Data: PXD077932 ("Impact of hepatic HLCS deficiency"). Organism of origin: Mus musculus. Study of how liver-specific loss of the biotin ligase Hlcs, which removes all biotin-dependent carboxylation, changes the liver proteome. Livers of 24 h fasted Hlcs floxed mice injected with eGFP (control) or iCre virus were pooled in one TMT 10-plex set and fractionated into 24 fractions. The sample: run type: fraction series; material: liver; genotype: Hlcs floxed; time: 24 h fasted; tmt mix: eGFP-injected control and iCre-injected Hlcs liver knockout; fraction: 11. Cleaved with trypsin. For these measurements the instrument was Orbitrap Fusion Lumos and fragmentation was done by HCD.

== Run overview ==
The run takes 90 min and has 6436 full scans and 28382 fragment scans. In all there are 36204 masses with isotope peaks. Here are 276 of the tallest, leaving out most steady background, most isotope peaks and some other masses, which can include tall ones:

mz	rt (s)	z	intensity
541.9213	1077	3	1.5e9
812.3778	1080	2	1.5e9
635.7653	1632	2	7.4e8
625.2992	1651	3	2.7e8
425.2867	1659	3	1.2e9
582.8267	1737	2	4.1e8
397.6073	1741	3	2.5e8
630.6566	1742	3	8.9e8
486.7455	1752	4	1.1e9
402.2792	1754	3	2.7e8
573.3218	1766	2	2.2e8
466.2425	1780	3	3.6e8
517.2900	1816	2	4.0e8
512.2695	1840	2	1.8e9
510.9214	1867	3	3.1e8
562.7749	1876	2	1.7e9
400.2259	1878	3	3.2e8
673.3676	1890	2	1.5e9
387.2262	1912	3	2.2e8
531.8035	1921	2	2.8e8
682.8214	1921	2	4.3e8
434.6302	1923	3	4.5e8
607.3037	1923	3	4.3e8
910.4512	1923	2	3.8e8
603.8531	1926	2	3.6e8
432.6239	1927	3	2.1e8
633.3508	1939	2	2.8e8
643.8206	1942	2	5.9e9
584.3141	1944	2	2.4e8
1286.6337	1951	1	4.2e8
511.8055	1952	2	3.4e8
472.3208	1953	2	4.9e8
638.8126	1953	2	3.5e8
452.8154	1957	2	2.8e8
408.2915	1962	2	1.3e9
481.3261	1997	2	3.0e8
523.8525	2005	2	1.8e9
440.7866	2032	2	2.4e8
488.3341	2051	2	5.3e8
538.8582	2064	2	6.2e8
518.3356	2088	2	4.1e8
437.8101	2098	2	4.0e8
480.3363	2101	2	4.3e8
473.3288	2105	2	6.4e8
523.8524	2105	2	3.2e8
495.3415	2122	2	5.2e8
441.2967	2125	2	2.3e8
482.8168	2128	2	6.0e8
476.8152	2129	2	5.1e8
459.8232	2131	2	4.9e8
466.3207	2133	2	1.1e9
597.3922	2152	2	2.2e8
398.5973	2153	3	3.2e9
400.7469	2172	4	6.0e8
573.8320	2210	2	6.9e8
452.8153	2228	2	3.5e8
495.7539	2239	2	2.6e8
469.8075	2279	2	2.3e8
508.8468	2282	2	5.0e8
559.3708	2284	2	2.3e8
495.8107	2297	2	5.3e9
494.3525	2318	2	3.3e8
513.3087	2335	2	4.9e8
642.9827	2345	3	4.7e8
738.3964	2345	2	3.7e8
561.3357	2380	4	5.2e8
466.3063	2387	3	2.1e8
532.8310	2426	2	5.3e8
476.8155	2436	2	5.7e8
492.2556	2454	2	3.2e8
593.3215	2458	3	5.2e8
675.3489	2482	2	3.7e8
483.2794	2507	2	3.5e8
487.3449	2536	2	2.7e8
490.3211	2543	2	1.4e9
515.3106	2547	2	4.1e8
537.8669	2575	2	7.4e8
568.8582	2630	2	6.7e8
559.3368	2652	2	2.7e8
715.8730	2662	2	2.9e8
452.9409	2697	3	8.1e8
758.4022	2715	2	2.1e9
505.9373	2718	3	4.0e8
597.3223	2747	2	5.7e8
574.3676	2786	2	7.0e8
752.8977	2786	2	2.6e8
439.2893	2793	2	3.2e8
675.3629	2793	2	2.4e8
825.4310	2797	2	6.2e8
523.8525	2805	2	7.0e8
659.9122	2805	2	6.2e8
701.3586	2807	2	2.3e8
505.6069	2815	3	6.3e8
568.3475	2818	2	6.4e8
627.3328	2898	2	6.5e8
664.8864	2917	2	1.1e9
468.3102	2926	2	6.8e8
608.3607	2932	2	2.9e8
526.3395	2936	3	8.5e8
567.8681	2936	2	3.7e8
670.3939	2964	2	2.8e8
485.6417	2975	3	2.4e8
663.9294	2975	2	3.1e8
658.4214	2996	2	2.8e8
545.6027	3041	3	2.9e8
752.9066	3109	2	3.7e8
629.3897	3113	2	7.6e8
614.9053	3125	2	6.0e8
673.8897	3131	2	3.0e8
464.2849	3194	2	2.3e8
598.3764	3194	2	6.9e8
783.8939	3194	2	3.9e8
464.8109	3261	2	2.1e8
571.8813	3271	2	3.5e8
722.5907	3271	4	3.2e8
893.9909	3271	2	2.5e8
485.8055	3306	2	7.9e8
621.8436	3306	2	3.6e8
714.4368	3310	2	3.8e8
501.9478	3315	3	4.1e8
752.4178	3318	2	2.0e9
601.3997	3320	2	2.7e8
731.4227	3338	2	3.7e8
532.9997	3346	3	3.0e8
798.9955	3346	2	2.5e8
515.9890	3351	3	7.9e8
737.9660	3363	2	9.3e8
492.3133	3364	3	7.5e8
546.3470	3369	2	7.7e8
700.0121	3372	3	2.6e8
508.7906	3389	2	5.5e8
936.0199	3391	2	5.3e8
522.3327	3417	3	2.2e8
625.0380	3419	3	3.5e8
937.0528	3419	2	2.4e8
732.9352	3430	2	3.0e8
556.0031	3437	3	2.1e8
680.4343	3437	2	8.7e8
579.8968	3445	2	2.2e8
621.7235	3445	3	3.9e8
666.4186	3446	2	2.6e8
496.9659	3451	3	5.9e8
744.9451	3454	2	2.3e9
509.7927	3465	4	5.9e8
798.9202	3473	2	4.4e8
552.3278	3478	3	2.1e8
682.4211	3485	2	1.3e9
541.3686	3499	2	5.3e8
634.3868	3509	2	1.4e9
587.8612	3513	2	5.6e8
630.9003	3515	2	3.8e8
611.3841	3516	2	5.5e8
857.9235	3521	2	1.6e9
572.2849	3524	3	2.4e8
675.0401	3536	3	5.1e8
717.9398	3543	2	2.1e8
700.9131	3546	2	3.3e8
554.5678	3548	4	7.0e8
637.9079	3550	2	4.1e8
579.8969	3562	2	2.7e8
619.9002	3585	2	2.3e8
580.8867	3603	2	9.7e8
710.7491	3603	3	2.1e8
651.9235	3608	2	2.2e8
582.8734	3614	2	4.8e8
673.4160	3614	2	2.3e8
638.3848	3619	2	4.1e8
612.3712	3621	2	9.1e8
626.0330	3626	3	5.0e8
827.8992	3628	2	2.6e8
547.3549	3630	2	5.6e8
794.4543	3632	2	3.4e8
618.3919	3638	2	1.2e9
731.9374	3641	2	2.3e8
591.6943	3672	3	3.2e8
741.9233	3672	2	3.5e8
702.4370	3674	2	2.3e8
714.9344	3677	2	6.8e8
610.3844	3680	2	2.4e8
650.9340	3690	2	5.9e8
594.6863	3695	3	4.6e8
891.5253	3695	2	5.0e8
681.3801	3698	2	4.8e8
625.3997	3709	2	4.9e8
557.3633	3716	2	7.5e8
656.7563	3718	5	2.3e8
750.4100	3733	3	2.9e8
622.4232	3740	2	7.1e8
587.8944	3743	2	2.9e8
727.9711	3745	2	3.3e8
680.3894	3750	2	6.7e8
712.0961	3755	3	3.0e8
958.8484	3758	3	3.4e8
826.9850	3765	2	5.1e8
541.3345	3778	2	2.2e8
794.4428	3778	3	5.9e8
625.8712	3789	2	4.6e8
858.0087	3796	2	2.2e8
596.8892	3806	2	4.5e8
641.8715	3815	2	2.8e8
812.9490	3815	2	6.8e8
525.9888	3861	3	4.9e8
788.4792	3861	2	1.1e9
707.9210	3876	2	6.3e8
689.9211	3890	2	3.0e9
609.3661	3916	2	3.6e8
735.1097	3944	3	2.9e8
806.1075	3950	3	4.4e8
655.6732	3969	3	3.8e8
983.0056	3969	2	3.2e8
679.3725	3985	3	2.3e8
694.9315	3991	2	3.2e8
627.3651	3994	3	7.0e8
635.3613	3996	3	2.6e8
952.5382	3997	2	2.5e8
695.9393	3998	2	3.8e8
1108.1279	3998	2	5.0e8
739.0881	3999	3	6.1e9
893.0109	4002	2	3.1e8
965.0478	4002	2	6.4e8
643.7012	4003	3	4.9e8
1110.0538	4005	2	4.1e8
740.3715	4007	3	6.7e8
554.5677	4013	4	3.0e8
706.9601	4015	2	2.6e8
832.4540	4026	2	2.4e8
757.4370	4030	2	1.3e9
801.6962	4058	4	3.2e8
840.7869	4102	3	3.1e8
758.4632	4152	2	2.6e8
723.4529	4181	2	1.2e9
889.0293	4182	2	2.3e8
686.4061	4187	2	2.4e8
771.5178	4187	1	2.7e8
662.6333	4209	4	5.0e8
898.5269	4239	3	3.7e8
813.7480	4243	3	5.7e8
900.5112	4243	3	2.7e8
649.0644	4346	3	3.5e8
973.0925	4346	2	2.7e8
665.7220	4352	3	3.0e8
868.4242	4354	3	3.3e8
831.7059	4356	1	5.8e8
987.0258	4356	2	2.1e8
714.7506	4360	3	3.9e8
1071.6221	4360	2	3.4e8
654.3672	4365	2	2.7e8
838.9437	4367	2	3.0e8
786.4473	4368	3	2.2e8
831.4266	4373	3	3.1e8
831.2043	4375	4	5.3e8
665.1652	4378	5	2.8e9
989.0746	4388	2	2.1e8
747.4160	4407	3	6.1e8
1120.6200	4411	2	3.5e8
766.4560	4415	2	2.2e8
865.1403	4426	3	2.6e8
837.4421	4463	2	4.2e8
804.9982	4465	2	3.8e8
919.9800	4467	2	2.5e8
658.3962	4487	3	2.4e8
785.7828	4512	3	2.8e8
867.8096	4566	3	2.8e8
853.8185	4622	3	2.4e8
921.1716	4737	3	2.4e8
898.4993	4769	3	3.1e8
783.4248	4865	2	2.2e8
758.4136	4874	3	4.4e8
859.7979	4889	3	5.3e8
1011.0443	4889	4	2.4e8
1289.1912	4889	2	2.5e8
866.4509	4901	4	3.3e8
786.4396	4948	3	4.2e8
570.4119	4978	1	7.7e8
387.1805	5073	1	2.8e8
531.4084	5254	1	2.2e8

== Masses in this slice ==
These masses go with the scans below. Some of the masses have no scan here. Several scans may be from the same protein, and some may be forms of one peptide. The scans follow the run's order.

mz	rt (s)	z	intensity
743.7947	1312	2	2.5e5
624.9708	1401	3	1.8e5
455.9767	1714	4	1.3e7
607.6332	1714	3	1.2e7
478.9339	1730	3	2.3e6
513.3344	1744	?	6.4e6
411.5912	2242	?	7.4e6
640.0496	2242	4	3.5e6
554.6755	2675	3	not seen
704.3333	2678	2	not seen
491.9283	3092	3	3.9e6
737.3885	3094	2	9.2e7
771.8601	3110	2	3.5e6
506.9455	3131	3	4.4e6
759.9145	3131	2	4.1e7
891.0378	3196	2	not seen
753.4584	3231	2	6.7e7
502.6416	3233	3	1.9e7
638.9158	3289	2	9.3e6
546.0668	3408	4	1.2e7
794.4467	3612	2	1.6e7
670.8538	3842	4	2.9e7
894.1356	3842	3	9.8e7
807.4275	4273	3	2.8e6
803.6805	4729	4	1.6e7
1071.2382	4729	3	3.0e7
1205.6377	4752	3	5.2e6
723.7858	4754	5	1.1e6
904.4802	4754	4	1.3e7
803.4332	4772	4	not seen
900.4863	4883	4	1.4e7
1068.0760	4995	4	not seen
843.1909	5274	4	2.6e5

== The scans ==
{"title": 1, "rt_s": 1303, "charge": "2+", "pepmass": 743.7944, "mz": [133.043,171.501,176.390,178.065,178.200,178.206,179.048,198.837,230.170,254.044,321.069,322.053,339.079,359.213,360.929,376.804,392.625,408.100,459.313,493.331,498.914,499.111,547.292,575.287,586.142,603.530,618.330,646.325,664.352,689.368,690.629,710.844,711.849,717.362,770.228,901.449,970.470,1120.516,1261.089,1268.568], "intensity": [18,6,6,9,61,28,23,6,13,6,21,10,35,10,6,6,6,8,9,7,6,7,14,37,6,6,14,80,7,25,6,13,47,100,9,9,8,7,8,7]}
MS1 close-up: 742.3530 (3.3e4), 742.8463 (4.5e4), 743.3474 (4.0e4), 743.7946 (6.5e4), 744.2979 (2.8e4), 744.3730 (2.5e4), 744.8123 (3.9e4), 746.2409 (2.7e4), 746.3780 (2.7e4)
Candidate: [TMT6plex]-ESEAAPSSC[Carbamidomethyl]C[Carbamidomethyl]C[Carbamidomethyl] (99%)
Protein: Selenoprotein P (Selenop, P70274)
Peak identities:
179.048 y(1)
339.079 y(2)
499.111 y(3)
586.142 y(4)
770.228 y(6)
359.213 b(1)
575.287 b(3)
646.325 b(4)
717.362 b(5)
901.449 b(7)
321.069 y(2)-H2O
970.470 b(8)-H2O
547.292 a(3)
618.330 a(4)
689.368 a(5)
408.100 int SC[Carbamidomethyl]C[Carbamidomethyl]
133.043 imm. C(cam)
230.170 tag ion

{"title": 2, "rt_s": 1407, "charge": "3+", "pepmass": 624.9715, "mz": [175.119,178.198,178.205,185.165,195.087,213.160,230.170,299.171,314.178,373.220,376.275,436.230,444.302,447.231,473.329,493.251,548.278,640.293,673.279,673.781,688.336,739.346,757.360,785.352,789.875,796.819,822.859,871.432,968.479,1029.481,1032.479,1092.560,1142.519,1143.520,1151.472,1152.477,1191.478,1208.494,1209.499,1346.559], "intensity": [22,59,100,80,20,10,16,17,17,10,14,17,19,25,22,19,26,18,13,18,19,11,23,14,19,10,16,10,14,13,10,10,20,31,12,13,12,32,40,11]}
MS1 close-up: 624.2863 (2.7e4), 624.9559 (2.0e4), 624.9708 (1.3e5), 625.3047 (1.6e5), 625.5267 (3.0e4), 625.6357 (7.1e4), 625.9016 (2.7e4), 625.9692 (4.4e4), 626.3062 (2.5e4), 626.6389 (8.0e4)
Candidate: unknown

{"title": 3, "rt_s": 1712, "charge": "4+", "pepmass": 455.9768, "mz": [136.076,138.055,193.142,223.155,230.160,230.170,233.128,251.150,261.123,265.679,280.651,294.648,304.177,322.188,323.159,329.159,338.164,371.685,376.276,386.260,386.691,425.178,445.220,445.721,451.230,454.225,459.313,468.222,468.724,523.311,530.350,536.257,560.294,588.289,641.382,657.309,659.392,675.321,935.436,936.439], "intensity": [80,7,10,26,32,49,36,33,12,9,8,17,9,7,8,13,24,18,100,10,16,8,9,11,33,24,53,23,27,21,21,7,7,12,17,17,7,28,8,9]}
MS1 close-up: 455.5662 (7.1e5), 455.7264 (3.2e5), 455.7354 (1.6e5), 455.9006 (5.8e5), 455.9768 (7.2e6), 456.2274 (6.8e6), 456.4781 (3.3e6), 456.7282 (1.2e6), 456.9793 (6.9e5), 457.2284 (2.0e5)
Candidate: HLAEHSPYYEAM[Oxidation]K[TMT6plex] (99%)
Protein: Heat shock protein 75 kDa, mitochondrial (Trap1, Q9CQN1)
Peak identities:
376.276 y(1)
523.311 y(2)
251.150 b(2)
322.188 b(3)
451.230 b(4)
588.289 b(5)
294.648 b(5)^2+
675.321 b(6)
338.164 b(6)^2+
386.691 b(7)^2+
935.436 b(8)
468.222 b(8)^2+
459.313 y(2)-CH4SO
530.350 y(3)-CH4SO
659.392 y(4)-CH4SO
304.177 b(3)-H2O
657.309 b(6)-H2O
329.159 b(6)-H2O^2+
223.155 a(2)
560.294 a(5)
233.128 int PY-CO
261.123 int PY
425.178 int AEHS
136.076 imm. Y
230.170 tag ion
468.724 b(8)^2+ 13C
936.439 b(8) 13C

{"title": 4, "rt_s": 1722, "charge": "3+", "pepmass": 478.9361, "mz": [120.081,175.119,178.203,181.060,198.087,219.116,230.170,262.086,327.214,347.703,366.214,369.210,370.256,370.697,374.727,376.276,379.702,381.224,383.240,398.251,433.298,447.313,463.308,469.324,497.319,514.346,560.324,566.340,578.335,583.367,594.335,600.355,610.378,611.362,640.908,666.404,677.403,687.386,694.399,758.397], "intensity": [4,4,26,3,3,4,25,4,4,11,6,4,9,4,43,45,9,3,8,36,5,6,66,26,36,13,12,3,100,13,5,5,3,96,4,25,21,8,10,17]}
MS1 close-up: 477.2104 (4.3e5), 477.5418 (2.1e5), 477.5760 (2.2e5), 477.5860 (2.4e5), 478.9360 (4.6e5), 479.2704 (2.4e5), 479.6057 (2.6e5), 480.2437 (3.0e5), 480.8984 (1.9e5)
Candidate: RGLAVNM[Oxidation]VDSK[TMT6plex] (99%)
Protein: ATP-dependent RNA helicase DDX19A (Ddx19a, Q61655)
Peak identities:
376.276 y(1)
463.308 y(2)
578.335 y(3)
677.403 y(4)
327.214 b(3)
398.251 b(4)
497.319 b(5)
611.362 b(6)
758.397 b(7)
379.702 b(7)^2+
560.324 y(3)-H2O
381.224 b(4)-NH3
594.335 b(6)-NH3
694.399 b(7)-CH4SO
370.697 b(7)-H2O^2+
370.256 a(4)
469.324 a(5)
583.367 a(6)
262.086 int NM[Oxidation]
230.170 tag ion

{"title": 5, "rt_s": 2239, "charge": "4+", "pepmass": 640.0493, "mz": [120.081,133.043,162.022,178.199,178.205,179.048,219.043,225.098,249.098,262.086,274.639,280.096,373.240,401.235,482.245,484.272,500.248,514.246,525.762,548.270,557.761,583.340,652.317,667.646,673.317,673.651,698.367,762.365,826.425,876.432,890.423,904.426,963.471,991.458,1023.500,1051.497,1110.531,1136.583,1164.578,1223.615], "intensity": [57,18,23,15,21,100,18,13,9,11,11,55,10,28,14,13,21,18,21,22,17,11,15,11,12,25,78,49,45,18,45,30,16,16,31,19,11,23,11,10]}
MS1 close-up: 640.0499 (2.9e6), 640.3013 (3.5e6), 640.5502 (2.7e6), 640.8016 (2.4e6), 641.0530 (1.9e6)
Candidate: [TMT6plex]-GNM[Oxidation]VDQHSPEEGTRPHFITC[Carbamidomethyl] (90%)
Protein: Selenocysteine lyase (Scly, Q9JLI6)
Peak identities:
179.048 y(1)
280.096 y(2)
401.235 b(2)
548.270 b(3)
762.365 b(5)
890.423 b(6)
514.246 b(7)^2+
557.761 b(8)^2+
673.317 b(16)^3+
262.086 y(2)-H2O
484.272 b(3)-CH4SO
583.340 b(4)-CH4SO
698.367 b(5)-CH4SO
826.425 b(6)-CH4SO
373.240 a(2)
225.098 int HS
120.081 imm. F
133.043 imm. C(cam)
673.651 b(16)^3+ 13C

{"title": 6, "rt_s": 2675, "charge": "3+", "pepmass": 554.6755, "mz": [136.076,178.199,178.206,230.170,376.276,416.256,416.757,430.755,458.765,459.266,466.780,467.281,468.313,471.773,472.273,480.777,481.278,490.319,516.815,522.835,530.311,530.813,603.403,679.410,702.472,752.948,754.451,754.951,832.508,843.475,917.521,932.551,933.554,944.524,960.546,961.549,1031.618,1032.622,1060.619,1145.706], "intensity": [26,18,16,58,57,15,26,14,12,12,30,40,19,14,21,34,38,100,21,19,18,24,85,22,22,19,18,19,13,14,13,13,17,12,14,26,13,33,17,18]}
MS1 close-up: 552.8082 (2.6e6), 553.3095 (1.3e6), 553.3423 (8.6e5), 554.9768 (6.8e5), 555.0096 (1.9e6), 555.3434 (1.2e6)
Candidate: [TMT6plex]-RVPGGYTVINK[TMT6plex] (90%)
Protein: Homogentisate 1,2-dioxygenase (Hgd, O09173)
Peak identities:
376.276 y(1)
490.319 y(2)
603.403 y(3)
702.472 y(4)
960.546 b(7)
480.777 b(7)^2+
530.311 b(8)^2+
468.313 b(2)-NH3
679.410 b(5)-NH3
471.773 b(7)-H2O^2+
932.551 a(7)
136.076 imm. Y
230.170 tag ion
481.278 b(7)^2+ 13C

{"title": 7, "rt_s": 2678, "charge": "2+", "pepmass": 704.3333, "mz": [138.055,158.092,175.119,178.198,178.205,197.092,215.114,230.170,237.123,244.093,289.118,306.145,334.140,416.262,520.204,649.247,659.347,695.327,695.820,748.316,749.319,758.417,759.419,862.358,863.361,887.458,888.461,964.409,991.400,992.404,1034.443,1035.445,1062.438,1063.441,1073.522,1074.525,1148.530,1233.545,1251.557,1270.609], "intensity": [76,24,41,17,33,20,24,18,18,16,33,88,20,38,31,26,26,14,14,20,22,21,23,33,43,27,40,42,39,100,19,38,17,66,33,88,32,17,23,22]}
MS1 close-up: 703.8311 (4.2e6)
Candidate: none found

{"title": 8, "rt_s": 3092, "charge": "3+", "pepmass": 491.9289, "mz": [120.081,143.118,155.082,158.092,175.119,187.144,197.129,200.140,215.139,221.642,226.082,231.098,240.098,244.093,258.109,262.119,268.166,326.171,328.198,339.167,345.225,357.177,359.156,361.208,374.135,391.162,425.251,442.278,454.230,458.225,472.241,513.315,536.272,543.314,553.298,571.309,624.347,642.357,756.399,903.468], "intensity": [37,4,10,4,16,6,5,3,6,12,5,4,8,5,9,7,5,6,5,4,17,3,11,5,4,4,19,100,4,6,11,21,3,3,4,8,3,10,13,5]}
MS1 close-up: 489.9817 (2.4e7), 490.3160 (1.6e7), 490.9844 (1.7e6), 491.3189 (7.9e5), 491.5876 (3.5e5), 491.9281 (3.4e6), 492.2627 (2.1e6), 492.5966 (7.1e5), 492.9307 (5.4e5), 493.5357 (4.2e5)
Candidate: LTEQVFNEAPGIR (99%)
Protein: Alanine aminotransferase 1 (Gpt, Q8QZR5)
Peak identities:
175.119 y(1)
345.225 y(3)
442.278 y(4)
221.642 y(4)^2+
513.315 y(5)
642.357 y(6)
756.399 y(7)
903.468 y(8)
215.139 b(2)
472.241 b(4)
571.309 b(5)
158.092 y(1)-NH3
328.198 y(3)-NH3
425.251 y(4)-NH3
624.347 y(6)-H2O
197.129 b(2)-H2O
326.171 b(3)-H2O
454.230 b(4)-H2O
553.298 b(5)-H2O
187.144 a(2)
543.314 a(5)
155.082 int PG
226.082 int NE-H2O
231.098 int TE
240.098 int EQ-H2O
244.093 int NE
258.109 int EQ
262.119 int FN
268.166 int PGI
339.167 int EQV-H2O
357.177 int EQV
359.156 int TEQ
391.162 int FNE
458.225 int TEQV
120.081 imm. F

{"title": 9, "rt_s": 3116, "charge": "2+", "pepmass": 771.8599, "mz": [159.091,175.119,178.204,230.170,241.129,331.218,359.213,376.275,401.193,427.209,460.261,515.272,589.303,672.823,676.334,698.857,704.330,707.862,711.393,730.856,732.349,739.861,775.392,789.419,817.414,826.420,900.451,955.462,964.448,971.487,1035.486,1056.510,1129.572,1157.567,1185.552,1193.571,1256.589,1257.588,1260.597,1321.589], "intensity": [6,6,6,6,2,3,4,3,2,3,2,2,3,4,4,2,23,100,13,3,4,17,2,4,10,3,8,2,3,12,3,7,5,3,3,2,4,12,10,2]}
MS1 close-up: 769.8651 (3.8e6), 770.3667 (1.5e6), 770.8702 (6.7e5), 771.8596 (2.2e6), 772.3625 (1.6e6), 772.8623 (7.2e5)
Candidate: [TMT6plex]-ETEDLM[Oxidation]AWM[Oxidation]R (99%)
Protein: Heat shock protein 75 kDa, mitochondrial (Trap1, Q9CQN1)
Peak identities:
175.119 y(1)
359.213 b(1)
460.261 b(2)
589.303 b(3)
704.330 b(4)
817.414 b(5)
964.448 b(6)
1035.486 b(7)
515.272 y(4)-CH4SO
775.392 y(6)-CH4SO
900.451 b(6)-CH4SO
971.487 b(7)-CH4SO
1157.567 b(8)-CH4SO
331.218 a(1)
676.334 a(4)
789.419 a(5)
739.861 precursor-CH4SO^2+
159.091 imm. W
230.170 tag ion

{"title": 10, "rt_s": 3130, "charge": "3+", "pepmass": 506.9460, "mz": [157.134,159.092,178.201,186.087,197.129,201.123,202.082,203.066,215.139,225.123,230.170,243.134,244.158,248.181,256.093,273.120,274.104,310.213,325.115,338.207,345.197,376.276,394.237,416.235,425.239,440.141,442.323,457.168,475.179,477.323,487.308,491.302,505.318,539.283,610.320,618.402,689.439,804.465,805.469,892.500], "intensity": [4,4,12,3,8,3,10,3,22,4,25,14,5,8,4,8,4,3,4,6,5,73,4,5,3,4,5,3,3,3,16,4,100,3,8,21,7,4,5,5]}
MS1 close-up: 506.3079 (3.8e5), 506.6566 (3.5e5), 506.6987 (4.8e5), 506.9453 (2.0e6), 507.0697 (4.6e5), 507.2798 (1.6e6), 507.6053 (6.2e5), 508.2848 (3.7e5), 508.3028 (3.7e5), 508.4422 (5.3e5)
Candidate: ELISNASDALEK[TMT6plex] (99%)
Protein: Heat shock protein 75 kDa, mitochondrial (Trap1, Q9CQN1)
Peak identities:
376.276 y(1)
505.318 y(2)
618.402 y(3)
689.439 y(4)
804.465 y(5)
243.134 b(2)
487.308 y(2)-H2O
244.158 y(2)-H2O^2+
225.123 b(2)-H2O
338.207 b(3)-H2O
425.239 b(4)-H2O
539.283 b(5)-H2O
610.320 b(6)-H2O
215.139 a(2)
186.087 int NA
201.123 int IS
202.082 int SN
203.066 int SD
256.093 int ASD-H2O
273.120 int SNA
274.104 int ASD
230.170 tag ion

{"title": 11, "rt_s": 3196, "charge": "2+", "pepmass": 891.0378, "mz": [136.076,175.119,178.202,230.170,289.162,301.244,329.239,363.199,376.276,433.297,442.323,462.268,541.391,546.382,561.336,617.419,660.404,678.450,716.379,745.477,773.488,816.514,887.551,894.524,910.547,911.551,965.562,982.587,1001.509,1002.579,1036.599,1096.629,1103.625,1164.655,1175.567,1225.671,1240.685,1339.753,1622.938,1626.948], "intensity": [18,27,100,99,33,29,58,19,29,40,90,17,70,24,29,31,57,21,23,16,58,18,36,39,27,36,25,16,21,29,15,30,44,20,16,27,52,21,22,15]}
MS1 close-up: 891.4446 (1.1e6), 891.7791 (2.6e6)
Candidate: [TMT6plex]-VLVHTDAAQALGK[TMT6plex] (99%)
Protein: Selenocysteine lyase (Scly, Q9JLI6)
Peak identities:
376.276 y(1)
433.297 y(2)
546.382 y(3)
617.419 y(4)
745.477 y(5)
816.514 y(6)
887.551 y(7)
1002.579 y(8)
1103.625 y(9)
1240.685 y(10)
1339.753 y(11)
329.239 b(1)
442.323 b(2)
541.391 b(3)
678.450 b(4)
894.524 b(6)
965.562 b(7)
1036.599 b(8)
1164.655 b(9)
301.244 a(1)
230.170 tag ion

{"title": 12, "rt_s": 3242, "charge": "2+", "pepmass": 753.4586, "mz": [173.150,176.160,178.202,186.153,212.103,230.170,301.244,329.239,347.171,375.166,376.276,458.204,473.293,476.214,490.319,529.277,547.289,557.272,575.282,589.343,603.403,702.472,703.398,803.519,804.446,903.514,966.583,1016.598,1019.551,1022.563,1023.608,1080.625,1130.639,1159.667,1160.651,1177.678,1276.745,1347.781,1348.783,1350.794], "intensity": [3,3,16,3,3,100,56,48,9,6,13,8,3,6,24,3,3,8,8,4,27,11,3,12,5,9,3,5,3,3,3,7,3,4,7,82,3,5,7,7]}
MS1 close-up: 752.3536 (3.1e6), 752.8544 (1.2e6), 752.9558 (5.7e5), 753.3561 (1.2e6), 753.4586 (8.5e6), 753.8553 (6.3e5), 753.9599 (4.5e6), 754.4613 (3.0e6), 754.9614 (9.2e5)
Relative to scan 6, the neutral mass is about 156.10 Da lighter. The peaks in common include that scan's y(1), y(2), y(3) and y(4). Shifted by that mass: that scan's b(7) to 804.446 (b(6) here).
Candidate: [TMT6plex]-VPGGYTVINK[TMT6plex] (99%)
Protein: Homogentisate 1,2-dioxygenase (Hgd, O09173)
Peak identities:
376.276 y(1)
490.319 y(2)
603.403 y(3)
702.472 y(4)
803.519 y(5)
966.583 y(6)
1023.608 y(7)
1080.625 y(8)
1177.678 y(9)
589.343 y(9)^2+
329.239 b(1)
703.398 b(5)
804.446 b(6)
903.514 b(7)
1016.598 b(8)
1130.639 b(9)
473.293 y(2)-NH3
1159.667 y(9)-H2O
1160.651 y(9)-NH3
301.244 a(1)
212.103 int PGG
375.166 int PGGY
476.214 int PGGYT
575.282 int PGGYTV
230.170 tag ion

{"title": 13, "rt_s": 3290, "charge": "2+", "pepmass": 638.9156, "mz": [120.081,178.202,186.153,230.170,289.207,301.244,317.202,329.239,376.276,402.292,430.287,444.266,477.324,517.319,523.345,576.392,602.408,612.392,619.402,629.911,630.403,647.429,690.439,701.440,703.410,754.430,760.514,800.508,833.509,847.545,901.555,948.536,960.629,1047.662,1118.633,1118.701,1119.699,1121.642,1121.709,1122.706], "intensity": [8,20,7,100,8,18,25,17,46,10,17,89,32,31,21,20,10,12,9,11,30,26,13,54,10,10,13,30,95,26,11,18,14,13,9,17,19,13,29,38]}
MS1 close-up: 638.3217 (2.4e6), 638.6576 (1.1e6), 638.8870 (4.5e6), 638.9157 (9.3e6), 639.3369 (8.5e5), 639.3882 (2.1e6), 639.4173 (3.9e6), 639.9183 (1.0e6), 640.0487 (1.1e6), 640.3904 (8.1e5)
Candidate: [TMT6plex]-SLSLAVTK[TMT6plex] (99%)
Protein: Homogentisate 1,2-dioxygenase (Hgd, O09173)
Peak identities:
376.276 y(1)
477.324 y(2)
576.392 y(3)
647.429 y(4)
760.514 y(5)
847.545 y(6)
960.629 y(7)
317.202 b(1)
430.287 b(2)
517.319 b(3)
630.403 b(4)
701.440 b(5)
800.508 b(6)
901.555 b(7)
612.392 b(4)-H2O
289.207 a(1)
402.292 a(2)
602.408 a(4)
629.911 precursor-H2O^2+
230.170 tag ion

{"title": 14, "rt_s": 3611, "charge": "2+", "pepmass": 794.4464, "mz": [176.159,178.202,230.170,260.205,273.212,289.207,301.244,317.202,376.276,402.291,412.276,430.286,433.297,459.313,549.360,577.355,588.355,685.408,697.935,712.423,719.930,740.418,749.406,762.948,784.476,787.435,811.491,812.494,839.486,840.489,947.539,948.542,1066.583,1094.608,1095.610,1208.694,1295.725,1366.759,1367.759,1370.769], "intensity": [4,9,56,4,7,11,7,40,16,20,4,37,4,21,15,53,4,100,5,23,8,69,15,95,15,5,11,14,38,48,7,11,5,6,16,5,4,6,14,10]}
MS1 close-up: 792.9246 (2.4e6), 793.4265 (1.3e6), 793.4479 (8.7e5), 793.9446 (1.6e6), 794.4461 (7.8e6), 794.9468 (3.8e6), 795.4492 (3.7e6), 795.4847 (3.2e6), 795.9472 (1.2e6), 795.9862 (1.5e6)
Candidate: [TMT6plex]-SIFYVPEM[Oxidation]K[TMT6plex] (98%)
Protein: Heat shock protein 75 kDa, mitochondrial (Trap1, Q9CQN1)
Peak identities:
376.276 y(1)
749.406 y(4)
317.202 b(1)
430.286 b(2)
577.355 b(3)
740.418 b(4)
839.486 b(5)
459.313 y(2)-CH4SO
588.355 y(3)-CH4SO
685.408 y(4)-CH4SO
784.476 y(5)-CH4SO
947.539 y(6)-CH4SO
1094.608 y(7)-CH4SO
412.276 b(2)-H2O
289.207 a(1)
402.291 a(2)
549.360 a(3)
712.423 a(4)
811.491 a(5)
230.170 tag ion

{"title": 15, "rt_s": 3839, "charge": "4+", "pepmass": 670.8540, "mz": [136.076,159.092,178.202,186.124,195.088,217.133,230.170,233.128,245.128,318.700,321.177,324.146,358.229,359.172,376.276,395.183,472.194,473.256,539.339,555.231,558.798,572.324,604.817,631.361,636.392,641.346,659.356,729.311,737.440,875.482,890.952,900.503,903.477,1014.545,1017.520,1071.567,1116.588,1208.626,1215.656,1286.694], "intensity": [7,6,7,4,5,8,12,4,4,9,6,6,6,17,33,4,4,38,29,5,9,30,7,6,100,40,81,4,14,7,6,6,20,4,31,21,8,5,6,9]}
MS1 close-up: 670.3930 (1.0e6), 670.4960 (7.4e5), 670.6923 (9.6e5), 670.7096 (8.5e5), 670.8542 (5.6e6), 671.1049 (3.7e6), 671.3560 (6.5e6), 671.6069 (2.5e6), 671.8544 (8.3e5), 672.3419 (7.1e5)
Candidate: [TMT6plex]-QDVSPFNVVAWHGNYTPYK[TMT6plex] (99%)
Protein: Homogentisate 1,2-dioxygenase (Hgd, O09173)
Peak identities:
376.276 y(1)
539.339 y(2)
636.392 y(3)
318.700 y(3)^2+
737.440 y(4)
900.503 y(5)
1014.545 y(6)
1071.567 y(7)
1208.626 y(8)
604.817 y(8)^2+
358.229 b(1)
473.256 b(2)
572.324 b(3)
659.356 b(4)
903.477 b(6)
1017.520 b(7)
1116.588 b(8)
1215.656 b(9)
1286.694 b(10)
890.952 b(14)^2+
641.346 b(4)-H2O
631.361 a(4)
875.482 a(6)
195.088 int HG
217.133 int PF-CO
245.128 int PF
324.146 int WH
359.172 int PFN
395.183 int AWH
472.194 int HGNY
136.076 imm. Y
159.092 imm. W
230.170 tag ion

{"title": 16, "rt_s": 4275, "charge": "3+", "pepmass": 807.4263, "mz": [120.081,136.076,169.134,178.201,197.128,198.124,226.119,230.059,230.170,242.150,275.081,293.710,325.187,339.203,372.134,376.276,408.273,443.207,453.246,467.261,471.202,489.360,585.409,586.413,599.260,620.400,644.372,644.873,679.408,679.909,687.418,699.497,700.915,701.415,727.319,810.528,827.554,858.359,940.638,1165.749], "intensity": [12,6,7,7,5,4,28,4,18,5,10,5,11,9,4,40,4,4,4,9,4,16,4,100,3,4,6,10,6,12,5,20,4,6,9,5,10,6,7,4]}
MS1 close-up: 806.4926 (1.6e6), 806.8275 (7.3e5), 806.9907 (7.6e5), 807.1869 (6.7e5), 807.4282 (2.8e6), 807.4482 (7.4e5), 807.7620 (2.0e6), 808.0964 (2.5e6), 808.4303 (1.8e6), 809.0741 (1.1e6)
Candidate: C[Carbamidomethyl]NPVQGAMYSFPQIQLPLK[TMT6plex] (99%)
Protein: Alanine aminotransferase 1 (Gpt, Q8QZR5)
Peak identities:
376.276 y(1)
489.360 y(2)
586.413 y(3)
293.710 y(3)^2+
699.497 y(4)
827.554 y(5)
940.638 y(6)
1165.749 y(8)
275.081 b(2)
372.134 b(3)
471.202 b(4)
599.260 b(5)
727.319 b(7)
858.359 b(8)
810.528 y(5)-NH3
443.207 a(4)
169.134 int PV-CO
197.128 int PV
198.124 int PQ-CO
226.119 int PQ
242.150 int QI
325.187 int PVQ
339.203 int PQI
453.246 int PVQGA
467.261 int PQIQ
120.081 imm. F
136.076 imm. Y
230.170 tag ion

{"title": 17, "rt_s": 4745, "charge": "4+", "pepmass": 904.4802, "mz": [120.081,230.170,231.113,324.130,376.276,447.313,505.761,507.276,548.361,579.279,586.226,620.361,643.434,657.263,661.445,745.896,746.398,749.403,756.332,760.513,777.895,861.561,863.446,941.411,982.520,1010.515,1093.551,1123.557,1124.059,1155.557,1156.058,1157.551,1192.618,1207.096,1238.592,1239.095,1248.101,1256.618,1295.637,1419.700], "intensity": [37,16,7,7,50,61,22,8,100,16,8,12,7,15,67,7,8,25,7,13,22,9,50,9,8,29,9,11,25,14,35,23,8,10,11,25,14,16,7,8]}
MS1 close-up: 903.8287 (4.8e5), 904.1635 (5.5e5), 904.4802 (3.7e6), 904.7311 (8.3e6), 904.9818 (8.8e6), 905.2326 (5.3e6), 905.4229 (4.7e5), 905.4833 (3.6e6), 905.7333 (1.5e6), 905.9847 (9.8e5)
Candidate: [TMT6plex]-YNLENFM[Oxidation]VINAVAFDHADPSIFTVLTAK[TMT6plex] (99%)
Protein: Homogentisate 1,2-dioxygenase (Hgd, O09173)
Peak identities:
376.276 y(1)
447.313 y(2)
548.361 y(3)
661.445 y(4)
760.513 y(5)
861.561 y(6)
507.276 b(2)
620.361 b(3)
749.403 b(4)
863.446 b(5)
1010.515 b(6)
1157.551 b(7)
1256.618 b(8)
1155.557 b(18)^2+
643.434 y(4)-H2O
1093.551 b(7)-CH4SO
1192.618 b(8)-CH4SO
1239.095 b(20)-NH3^2+
1295.637 b(21)-NH3^2+
982.520 a(6)
324.130 int DHA
120.081 imm. F
230.170 tag ion
1156.058 b(18)^2+ 13C

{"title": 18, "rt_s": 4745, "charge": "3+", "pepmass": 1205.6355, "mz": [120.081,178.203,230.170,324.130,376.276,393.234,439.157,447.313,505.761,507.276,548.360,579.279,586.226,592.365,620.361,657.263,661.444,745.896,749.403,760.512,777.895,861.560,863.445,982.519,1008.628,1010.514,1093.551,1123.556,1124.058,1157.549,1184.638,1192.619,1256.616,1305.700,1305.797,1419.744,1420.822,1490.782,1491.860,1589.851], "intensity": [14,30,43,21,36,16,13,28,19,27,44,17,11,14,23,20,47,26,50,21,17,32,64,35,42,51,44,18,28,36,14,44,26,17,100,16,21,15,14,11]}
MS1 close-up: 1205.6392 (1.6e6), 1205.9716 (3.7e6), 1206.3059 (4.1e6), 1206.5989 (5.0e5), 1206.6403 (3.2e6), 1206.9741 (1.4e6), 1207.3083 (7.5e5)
Same neutral mass as scan 17, at another charge and at about the same time. Shared peaks include that scan's b(7), b(8), y(1), y(2), y(3), y(4), y(5) and y(6).
Candidate: [TMT6plex]-YNLENFM[Oxidation]VINAVAFDHADPSIFTVLTAK[TMT6plex] (99%)
Protein: Homogentisate 1,2-dioxygenase (Hgd, O09173)
Peak identities:
376.276 y(1)
447.313 y(2)
548.360 y(3)
661.444 y(4)
760.512 y(5)
861.560 y(6)
1008.628 y(7)
1305.797 y(10)
1420.822 y(11)
1491.860 y(12)
393.234 b(1)
507.276 b(2)
620.361 b(3)
749.403 b(4)
863.445 b(5)
1010.514 b(6)
1157.549 b(7)
1256.616 b(8)
1093.551 b(7)-CH4SO
1192.619 b(8)-CH4SO
1305.700 b(9)-CH4SO
1419.744 b(10)-CH4SO
1490.782 b(11)-CH4SO
1589.851 b(12)-CH4SO
592.365 a(3)
982.519 a(6)
324.130 int DHA
439.157 int DHAD
120.081 imm. F
230.170 tag ion

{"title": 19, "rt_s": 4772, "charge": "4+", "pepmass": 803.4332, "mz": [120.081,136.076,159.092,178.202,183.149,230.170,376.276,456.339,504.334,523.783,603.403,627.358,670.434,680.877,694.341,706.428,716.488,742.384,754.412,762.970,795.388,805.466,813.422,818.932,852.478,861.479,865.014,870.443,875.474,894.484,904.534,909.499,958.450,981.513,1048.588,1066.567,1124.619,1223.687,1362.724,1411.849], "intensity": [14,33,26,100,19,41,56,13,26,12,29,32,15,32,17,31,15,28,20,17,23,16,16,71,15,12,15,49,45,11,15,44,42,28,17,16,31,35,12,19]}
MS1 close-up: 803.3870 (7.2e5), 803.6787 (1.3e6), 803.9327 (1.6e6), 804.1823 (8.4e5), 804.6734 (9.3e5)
Candidate: [TMT6plex]-GYILEVYGVHFELPDLGPIGANGLANPR (90%)
Protein: Homogentisate 1,2-dioxygenase (Hgd, O09173)
Peak identities:
627.358 y(6)
805.466 b(5)
904.534 b(6)
1124.619 b(8)
1223.687 b(9)
680.877 b(10)^2+
754.412 b(11)^2+
818.932 b(12)^2+
875.474 b(13)^2+
981.513 b(15)^2+
1066.567 b(17)^2+
120.081 imm. F
136.076 imm. Y
230.170 tag ion

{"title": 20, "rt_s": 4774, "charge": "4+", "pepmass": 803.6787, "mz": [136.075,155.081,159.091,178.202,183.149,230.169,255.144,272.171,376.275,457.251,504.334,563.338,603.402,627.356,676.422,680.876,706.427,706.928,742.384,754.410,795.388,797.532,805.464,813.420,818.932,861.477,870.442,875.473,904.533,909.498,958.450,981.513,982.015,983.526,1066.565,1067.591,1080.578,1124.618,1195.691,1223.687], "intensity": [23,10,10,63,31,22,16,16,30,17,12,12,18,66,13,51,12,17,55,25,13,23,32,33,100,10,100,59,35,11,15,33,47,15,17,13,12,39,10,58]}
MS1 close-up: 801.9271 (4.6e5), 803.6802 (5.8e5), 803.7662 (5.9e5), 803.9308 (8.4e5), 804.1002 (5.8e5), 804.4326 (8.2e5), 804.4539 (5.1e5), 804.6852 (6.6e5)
Compared with scan 19, this peptide measures about 0.98 Da heavier. Shared peaks include scan 19's b(9), b(10)^2+, b(11)^2+, b(12)^2+, b(13)^2+, b(15)^2+, b(17)^2+ and y(6).
Candidate: [TMT6plex]-GYILEVYGVHFELPDLGPIGAN[Deamidated]GLANPR (99%)
Protein: Homogentisate 1,2-dioxygenase (Hgd, O09173)
Peak identities:
272.171 y(2)
457.251 y(4)
627.356 y(6)
742.384 y(7)
813.420 y(8)
870.442 y(9)
983.526 y(10)
1080.578 y(11)
563.338 b(3)
676.422 b(4)
805.464 b(5)
904.533 b(6)
1067.591 b(7)
1124.618 b(8)
1223.687 b(9)
680.876 b(10)^2+
754.410 b(11)^2+
818.932 b(12)^2+
875.473 b(13)^2+
981.513 b(15)^2+
1066.565 b(17)^2+
255.144 y(2)-NH3
1195.691 a(9)
155.081 int GP
136.075 imm. Y
230.169 tag ion
982.015 b(15)^2+ 13C

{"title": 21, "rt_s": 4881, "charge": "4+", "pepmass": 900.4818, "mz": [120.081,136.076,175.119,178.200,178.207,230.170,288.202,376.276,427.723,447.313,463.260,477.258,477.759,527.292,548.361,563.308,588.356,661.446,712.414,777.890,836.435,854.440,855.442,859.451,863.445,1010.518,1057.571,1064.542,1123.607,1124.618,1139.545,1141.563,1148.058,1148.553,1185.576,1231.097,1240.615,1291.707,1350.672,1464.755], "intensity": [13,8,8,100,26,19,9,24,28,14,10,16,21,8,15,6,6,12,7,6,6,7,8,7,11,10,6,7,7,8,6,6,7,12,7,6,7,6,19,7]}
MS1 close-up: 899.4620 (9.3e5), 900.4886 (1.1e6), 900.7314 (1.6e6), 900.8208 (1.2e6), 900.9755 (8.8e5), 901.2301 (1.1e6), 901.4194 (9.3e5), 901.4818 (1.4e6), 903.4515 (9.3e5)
Against scan 18, this peptide measures about 15.99 Da lighter. Shared peaks include scan 18's b(5), b(6), y(1), y(2), y(3) and y(4). Shifted by that mass: scan 18's b(7) to 1141.563, b(8) to 1240.615.
Candidate: [TMT6plex]-YNLENFMVINAVAFDHADPSIFTVLTAK[TMT6plex] (90%)
Protein: Homogentisate 1,2-dioxygenase (Hgd, O09173)
Peak identities:
376.276 y(1)
447.313 y(2)
548.361 y(3)
661.446 y(4)
1123.607 y(19)^2+
863.445 b(5)
1010.518 b(6)
1141.563 b(7)
1240.615 b(8)
1057.571 y(18)-H2O^2+
1231.097 b(20)-NH3^2+
120.081 imm. F
136.076 imm. Y
230.170 tag ion

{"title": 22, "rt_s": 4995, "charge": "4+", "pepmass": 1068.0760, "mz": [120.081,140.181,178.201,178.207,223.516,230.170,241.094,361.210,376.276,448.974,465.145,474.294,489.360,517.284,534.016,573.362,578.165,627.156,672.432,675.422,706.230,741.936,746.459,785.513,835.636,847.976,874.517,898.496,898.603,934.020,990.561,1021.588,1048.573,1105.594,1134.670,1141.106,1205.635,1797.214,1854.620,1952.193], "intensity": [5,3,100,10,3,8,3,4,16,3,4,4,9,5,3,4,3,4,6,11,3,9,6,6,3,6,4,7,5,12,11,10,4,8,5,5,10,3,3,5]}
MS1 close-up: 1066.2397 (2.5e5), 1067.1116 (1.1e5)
Candidate: [TMT6plex]-MLVVLLQANRDPDTAIDDAQVELDAQALFQAGELK[TMT6plex] (99%)
Protein: Annexin A5 (Anxa5, P48036)
Peak identities:
376.276 y(1)
489.360 y(2)
675.422 y(4)
746.459 y(5)
874.517 y(6)
1021.588 y(7)
1134.670 y(8)
361.210 b(1)
474.294 b(2)
573.362 b(3)
672.432 b(4)
785.513 b(5)
898.603 b(6)
741.936 b(11)^2+
847.976 b(13)^2+
898.496 b(14)^2+
934.020 b(15)^2+
990.561 b(16)^2+
1105.594 b(18)^2+
1141.106 b(19)^2+
120.081 imm. F
230.170 tag ion

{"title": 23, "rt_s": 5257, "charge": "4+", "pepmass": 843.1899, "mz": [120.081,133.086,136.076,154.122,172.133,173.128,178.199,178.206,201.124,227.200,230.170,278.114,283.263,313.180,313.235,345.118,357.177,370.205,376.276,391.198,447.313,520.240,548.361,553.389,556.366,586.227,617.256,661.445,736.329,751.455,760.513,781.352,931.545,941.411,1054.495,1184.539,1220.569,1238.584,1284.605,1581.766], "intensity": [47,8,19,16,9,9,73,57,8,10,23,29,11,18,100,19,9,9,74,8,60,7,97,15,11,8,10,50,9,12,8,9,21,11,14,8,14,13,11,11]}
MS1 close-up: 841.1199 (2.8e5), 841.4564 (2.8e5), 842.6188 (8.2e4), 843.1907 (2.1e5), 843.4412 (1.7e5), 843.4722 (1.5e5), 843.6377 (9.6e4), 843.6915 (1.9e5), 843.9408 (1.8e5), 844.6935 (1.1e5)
Relative to scan 21, this peptide measures about 229.17 Da lighter. The peaks in common include scan 21's y(1), y(2), y(3) and y(4). Shifted by that mass: scan 21's b(6) to 781.352.
Candidate: YNLENFMVINAVAFDHADPSIFTVLTAK[TMT6plex] (90%)
Protein: Homogentisate 1,2-dioxygenase (Hgd, O09173)
Peak identities:
376.276 y(1)
447.313 y(2)
548.361 y(3)
661.445 y(4)
760.513 y(5)
278.114 b(2)
391.198 b(3)
520.240 b(4)
781.352 b(6)
1238.584 b(10)
617.256 b(5)-NH3
1220.569 b(10)-H2O
173.128 int SI-CO
201.124 int SI
357.177 int NLE
120.081 imm. F
136.076 imm. Y
230.170 tag ion

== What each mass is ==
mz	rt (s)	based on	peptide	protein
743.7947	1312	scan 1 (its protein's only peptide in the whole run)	[TMT6plex]-ESEAAPSSC[Carbamidomethyl]C[Carbamidomethyl]C[Carbamidomethyl]	Selenop (rests on one peptide)
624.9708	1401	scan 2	unlabelled	-
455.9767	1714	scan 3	HLAEHSPYYEAM[Oxidation]K[TMT6plex]	Trap1
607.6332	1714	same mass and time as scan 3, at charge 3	HLAEHSPYYEAM[Oxidation]K[TMT6plex]	Trap1
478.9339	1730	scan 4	RGLAVNM[Oxidation]VDSK[TMT6plex]	Ddx19a
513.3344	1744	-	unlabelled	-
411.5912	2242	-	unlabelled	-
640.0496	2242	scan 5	[TMT6plex]-GNM[Oxidation]VDQHSPEEGTRPHFITC[Carbamidomethyl]	Scly
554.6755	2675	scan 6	[TMT6plex]-RVPGGYTVINK[TMT6plex]	Hgd
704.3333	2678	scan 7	unlabelled	-
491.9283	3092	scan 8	LTEQVFNEAPGIR	Gpt
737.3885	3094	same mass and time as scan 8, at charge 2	LTEQVFNEAPGIR	Gpt
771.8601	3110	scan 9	[TMT6plex]-ETEDLM[Oxidation]AWM[Oxidation]R	Trap1
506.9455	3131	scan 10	ELISNASDALEK[TMT6plex]	Trap1
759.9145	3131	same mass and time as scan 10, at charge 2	ELISNASDALEK[TMT6plex]	Trap1
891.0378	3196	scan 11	[TMT6plex]-VLVHTDAAQALGK[TMT6plex]	Scly
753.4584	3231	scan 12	[TMT6plex]-VPGGYTVINK[TMT6plex]	Hgd
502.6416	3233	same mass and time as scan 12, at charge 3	[TMT6plex]-VPGGYTVINK[TMT6plex]	Hgd
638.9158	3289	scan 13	[TMT6plex]-SLSLAVTK[TMT6plex]	Hgd
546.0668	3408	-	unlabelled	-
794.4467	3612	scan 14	[TMT6plex]-SIFYVPEM[Oxidation]K[TMT6plex]	Trap1
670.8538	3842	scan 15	[TMT6plex]-QDVSPFNVVAWHGNYTPYK[TMT6plex]	Hgd
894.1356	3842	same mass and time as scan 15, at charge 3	[TMT6plex]-QDVSPFNVVAWHGNYTPYK[TMT6plex]	Hgd
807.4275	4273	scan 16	C[Carbamidomethyl]NPVQGAMYSFPQIQLPLK[TMT6plex]	Gpt
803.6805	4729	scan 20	[TMT6plex]-GYILEVYGVHFELPDLGPIGAN[Deamidated]GLANPR	Hgd
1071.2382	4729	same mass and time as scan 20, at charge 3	[TMT6plex]-GYILEVYGVHFELPDLGPIGAN[Deamidated]GLANPR	Hgd
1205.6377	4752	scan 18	[TMT6plex]-YNLENFM[Oxidation]VINAVAFDHADPSIFTVLTAK[TMT6plex]	Hgd
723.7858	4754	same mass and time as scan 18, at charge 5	[TMT6plex]-YNLENFM[Oxidation]VINAVAFDHADPSIFTVLTAK[TMT6plex]	Hgd
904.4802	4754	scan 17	[TMT6plex]-YNLENFM[Oxidation]VINAVAFDHADPSIFTVLTAK[TMT6plex]	Hgd
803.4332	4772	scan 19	[TMT6plex]-GYILEVYGVHFELPDLGPIGANGLANPR	Hgd
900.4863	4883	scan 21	[TMT6plex]-YNLENFMVINAVAFDHADPSIFTVLTAK[TMT6plex]	Hgd
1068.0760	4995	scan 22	[TMT6plex]-MLVVLLQANRDPDTAIDDAQVELDAQALFQAGELK[TMT6plex]	Anxa5
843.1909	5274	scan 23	YNLENFMVINAVAFDHADPSIFTVLTAK[TMT6plex]	Hgd

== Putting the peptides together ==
- Scans 3, 9, 10 and 14: 4 peptides of Heat shock protein 75 kDa, mitochondrial (Trap1, Q9CQN1). These scans cover residues 117-128, 343-351, 508-520 and 580-589 of its 706 residues.
- Scans 5 and 11: 2 peptides of Selenocysteine lyase (Scly, Q9JLI6). These scans cover residues 110-129 and 216-228 of its 432 residues.
- Scans 6, 12, 13, 15, 17, 18, 19, 20, 21 and 23: 6 peptides of Homogentisate 1,2-dioxygenase (Hgd, O09173). These scans cover residues 198-225, 238-248, 258-304 and 403-410 of its 445 residues.
- Scans 8 and 16: 2 peptides of Alanine aminotransferase 1 (Gpt, Q8QZR5). These scans cover residues 392-423 of its 496 residues.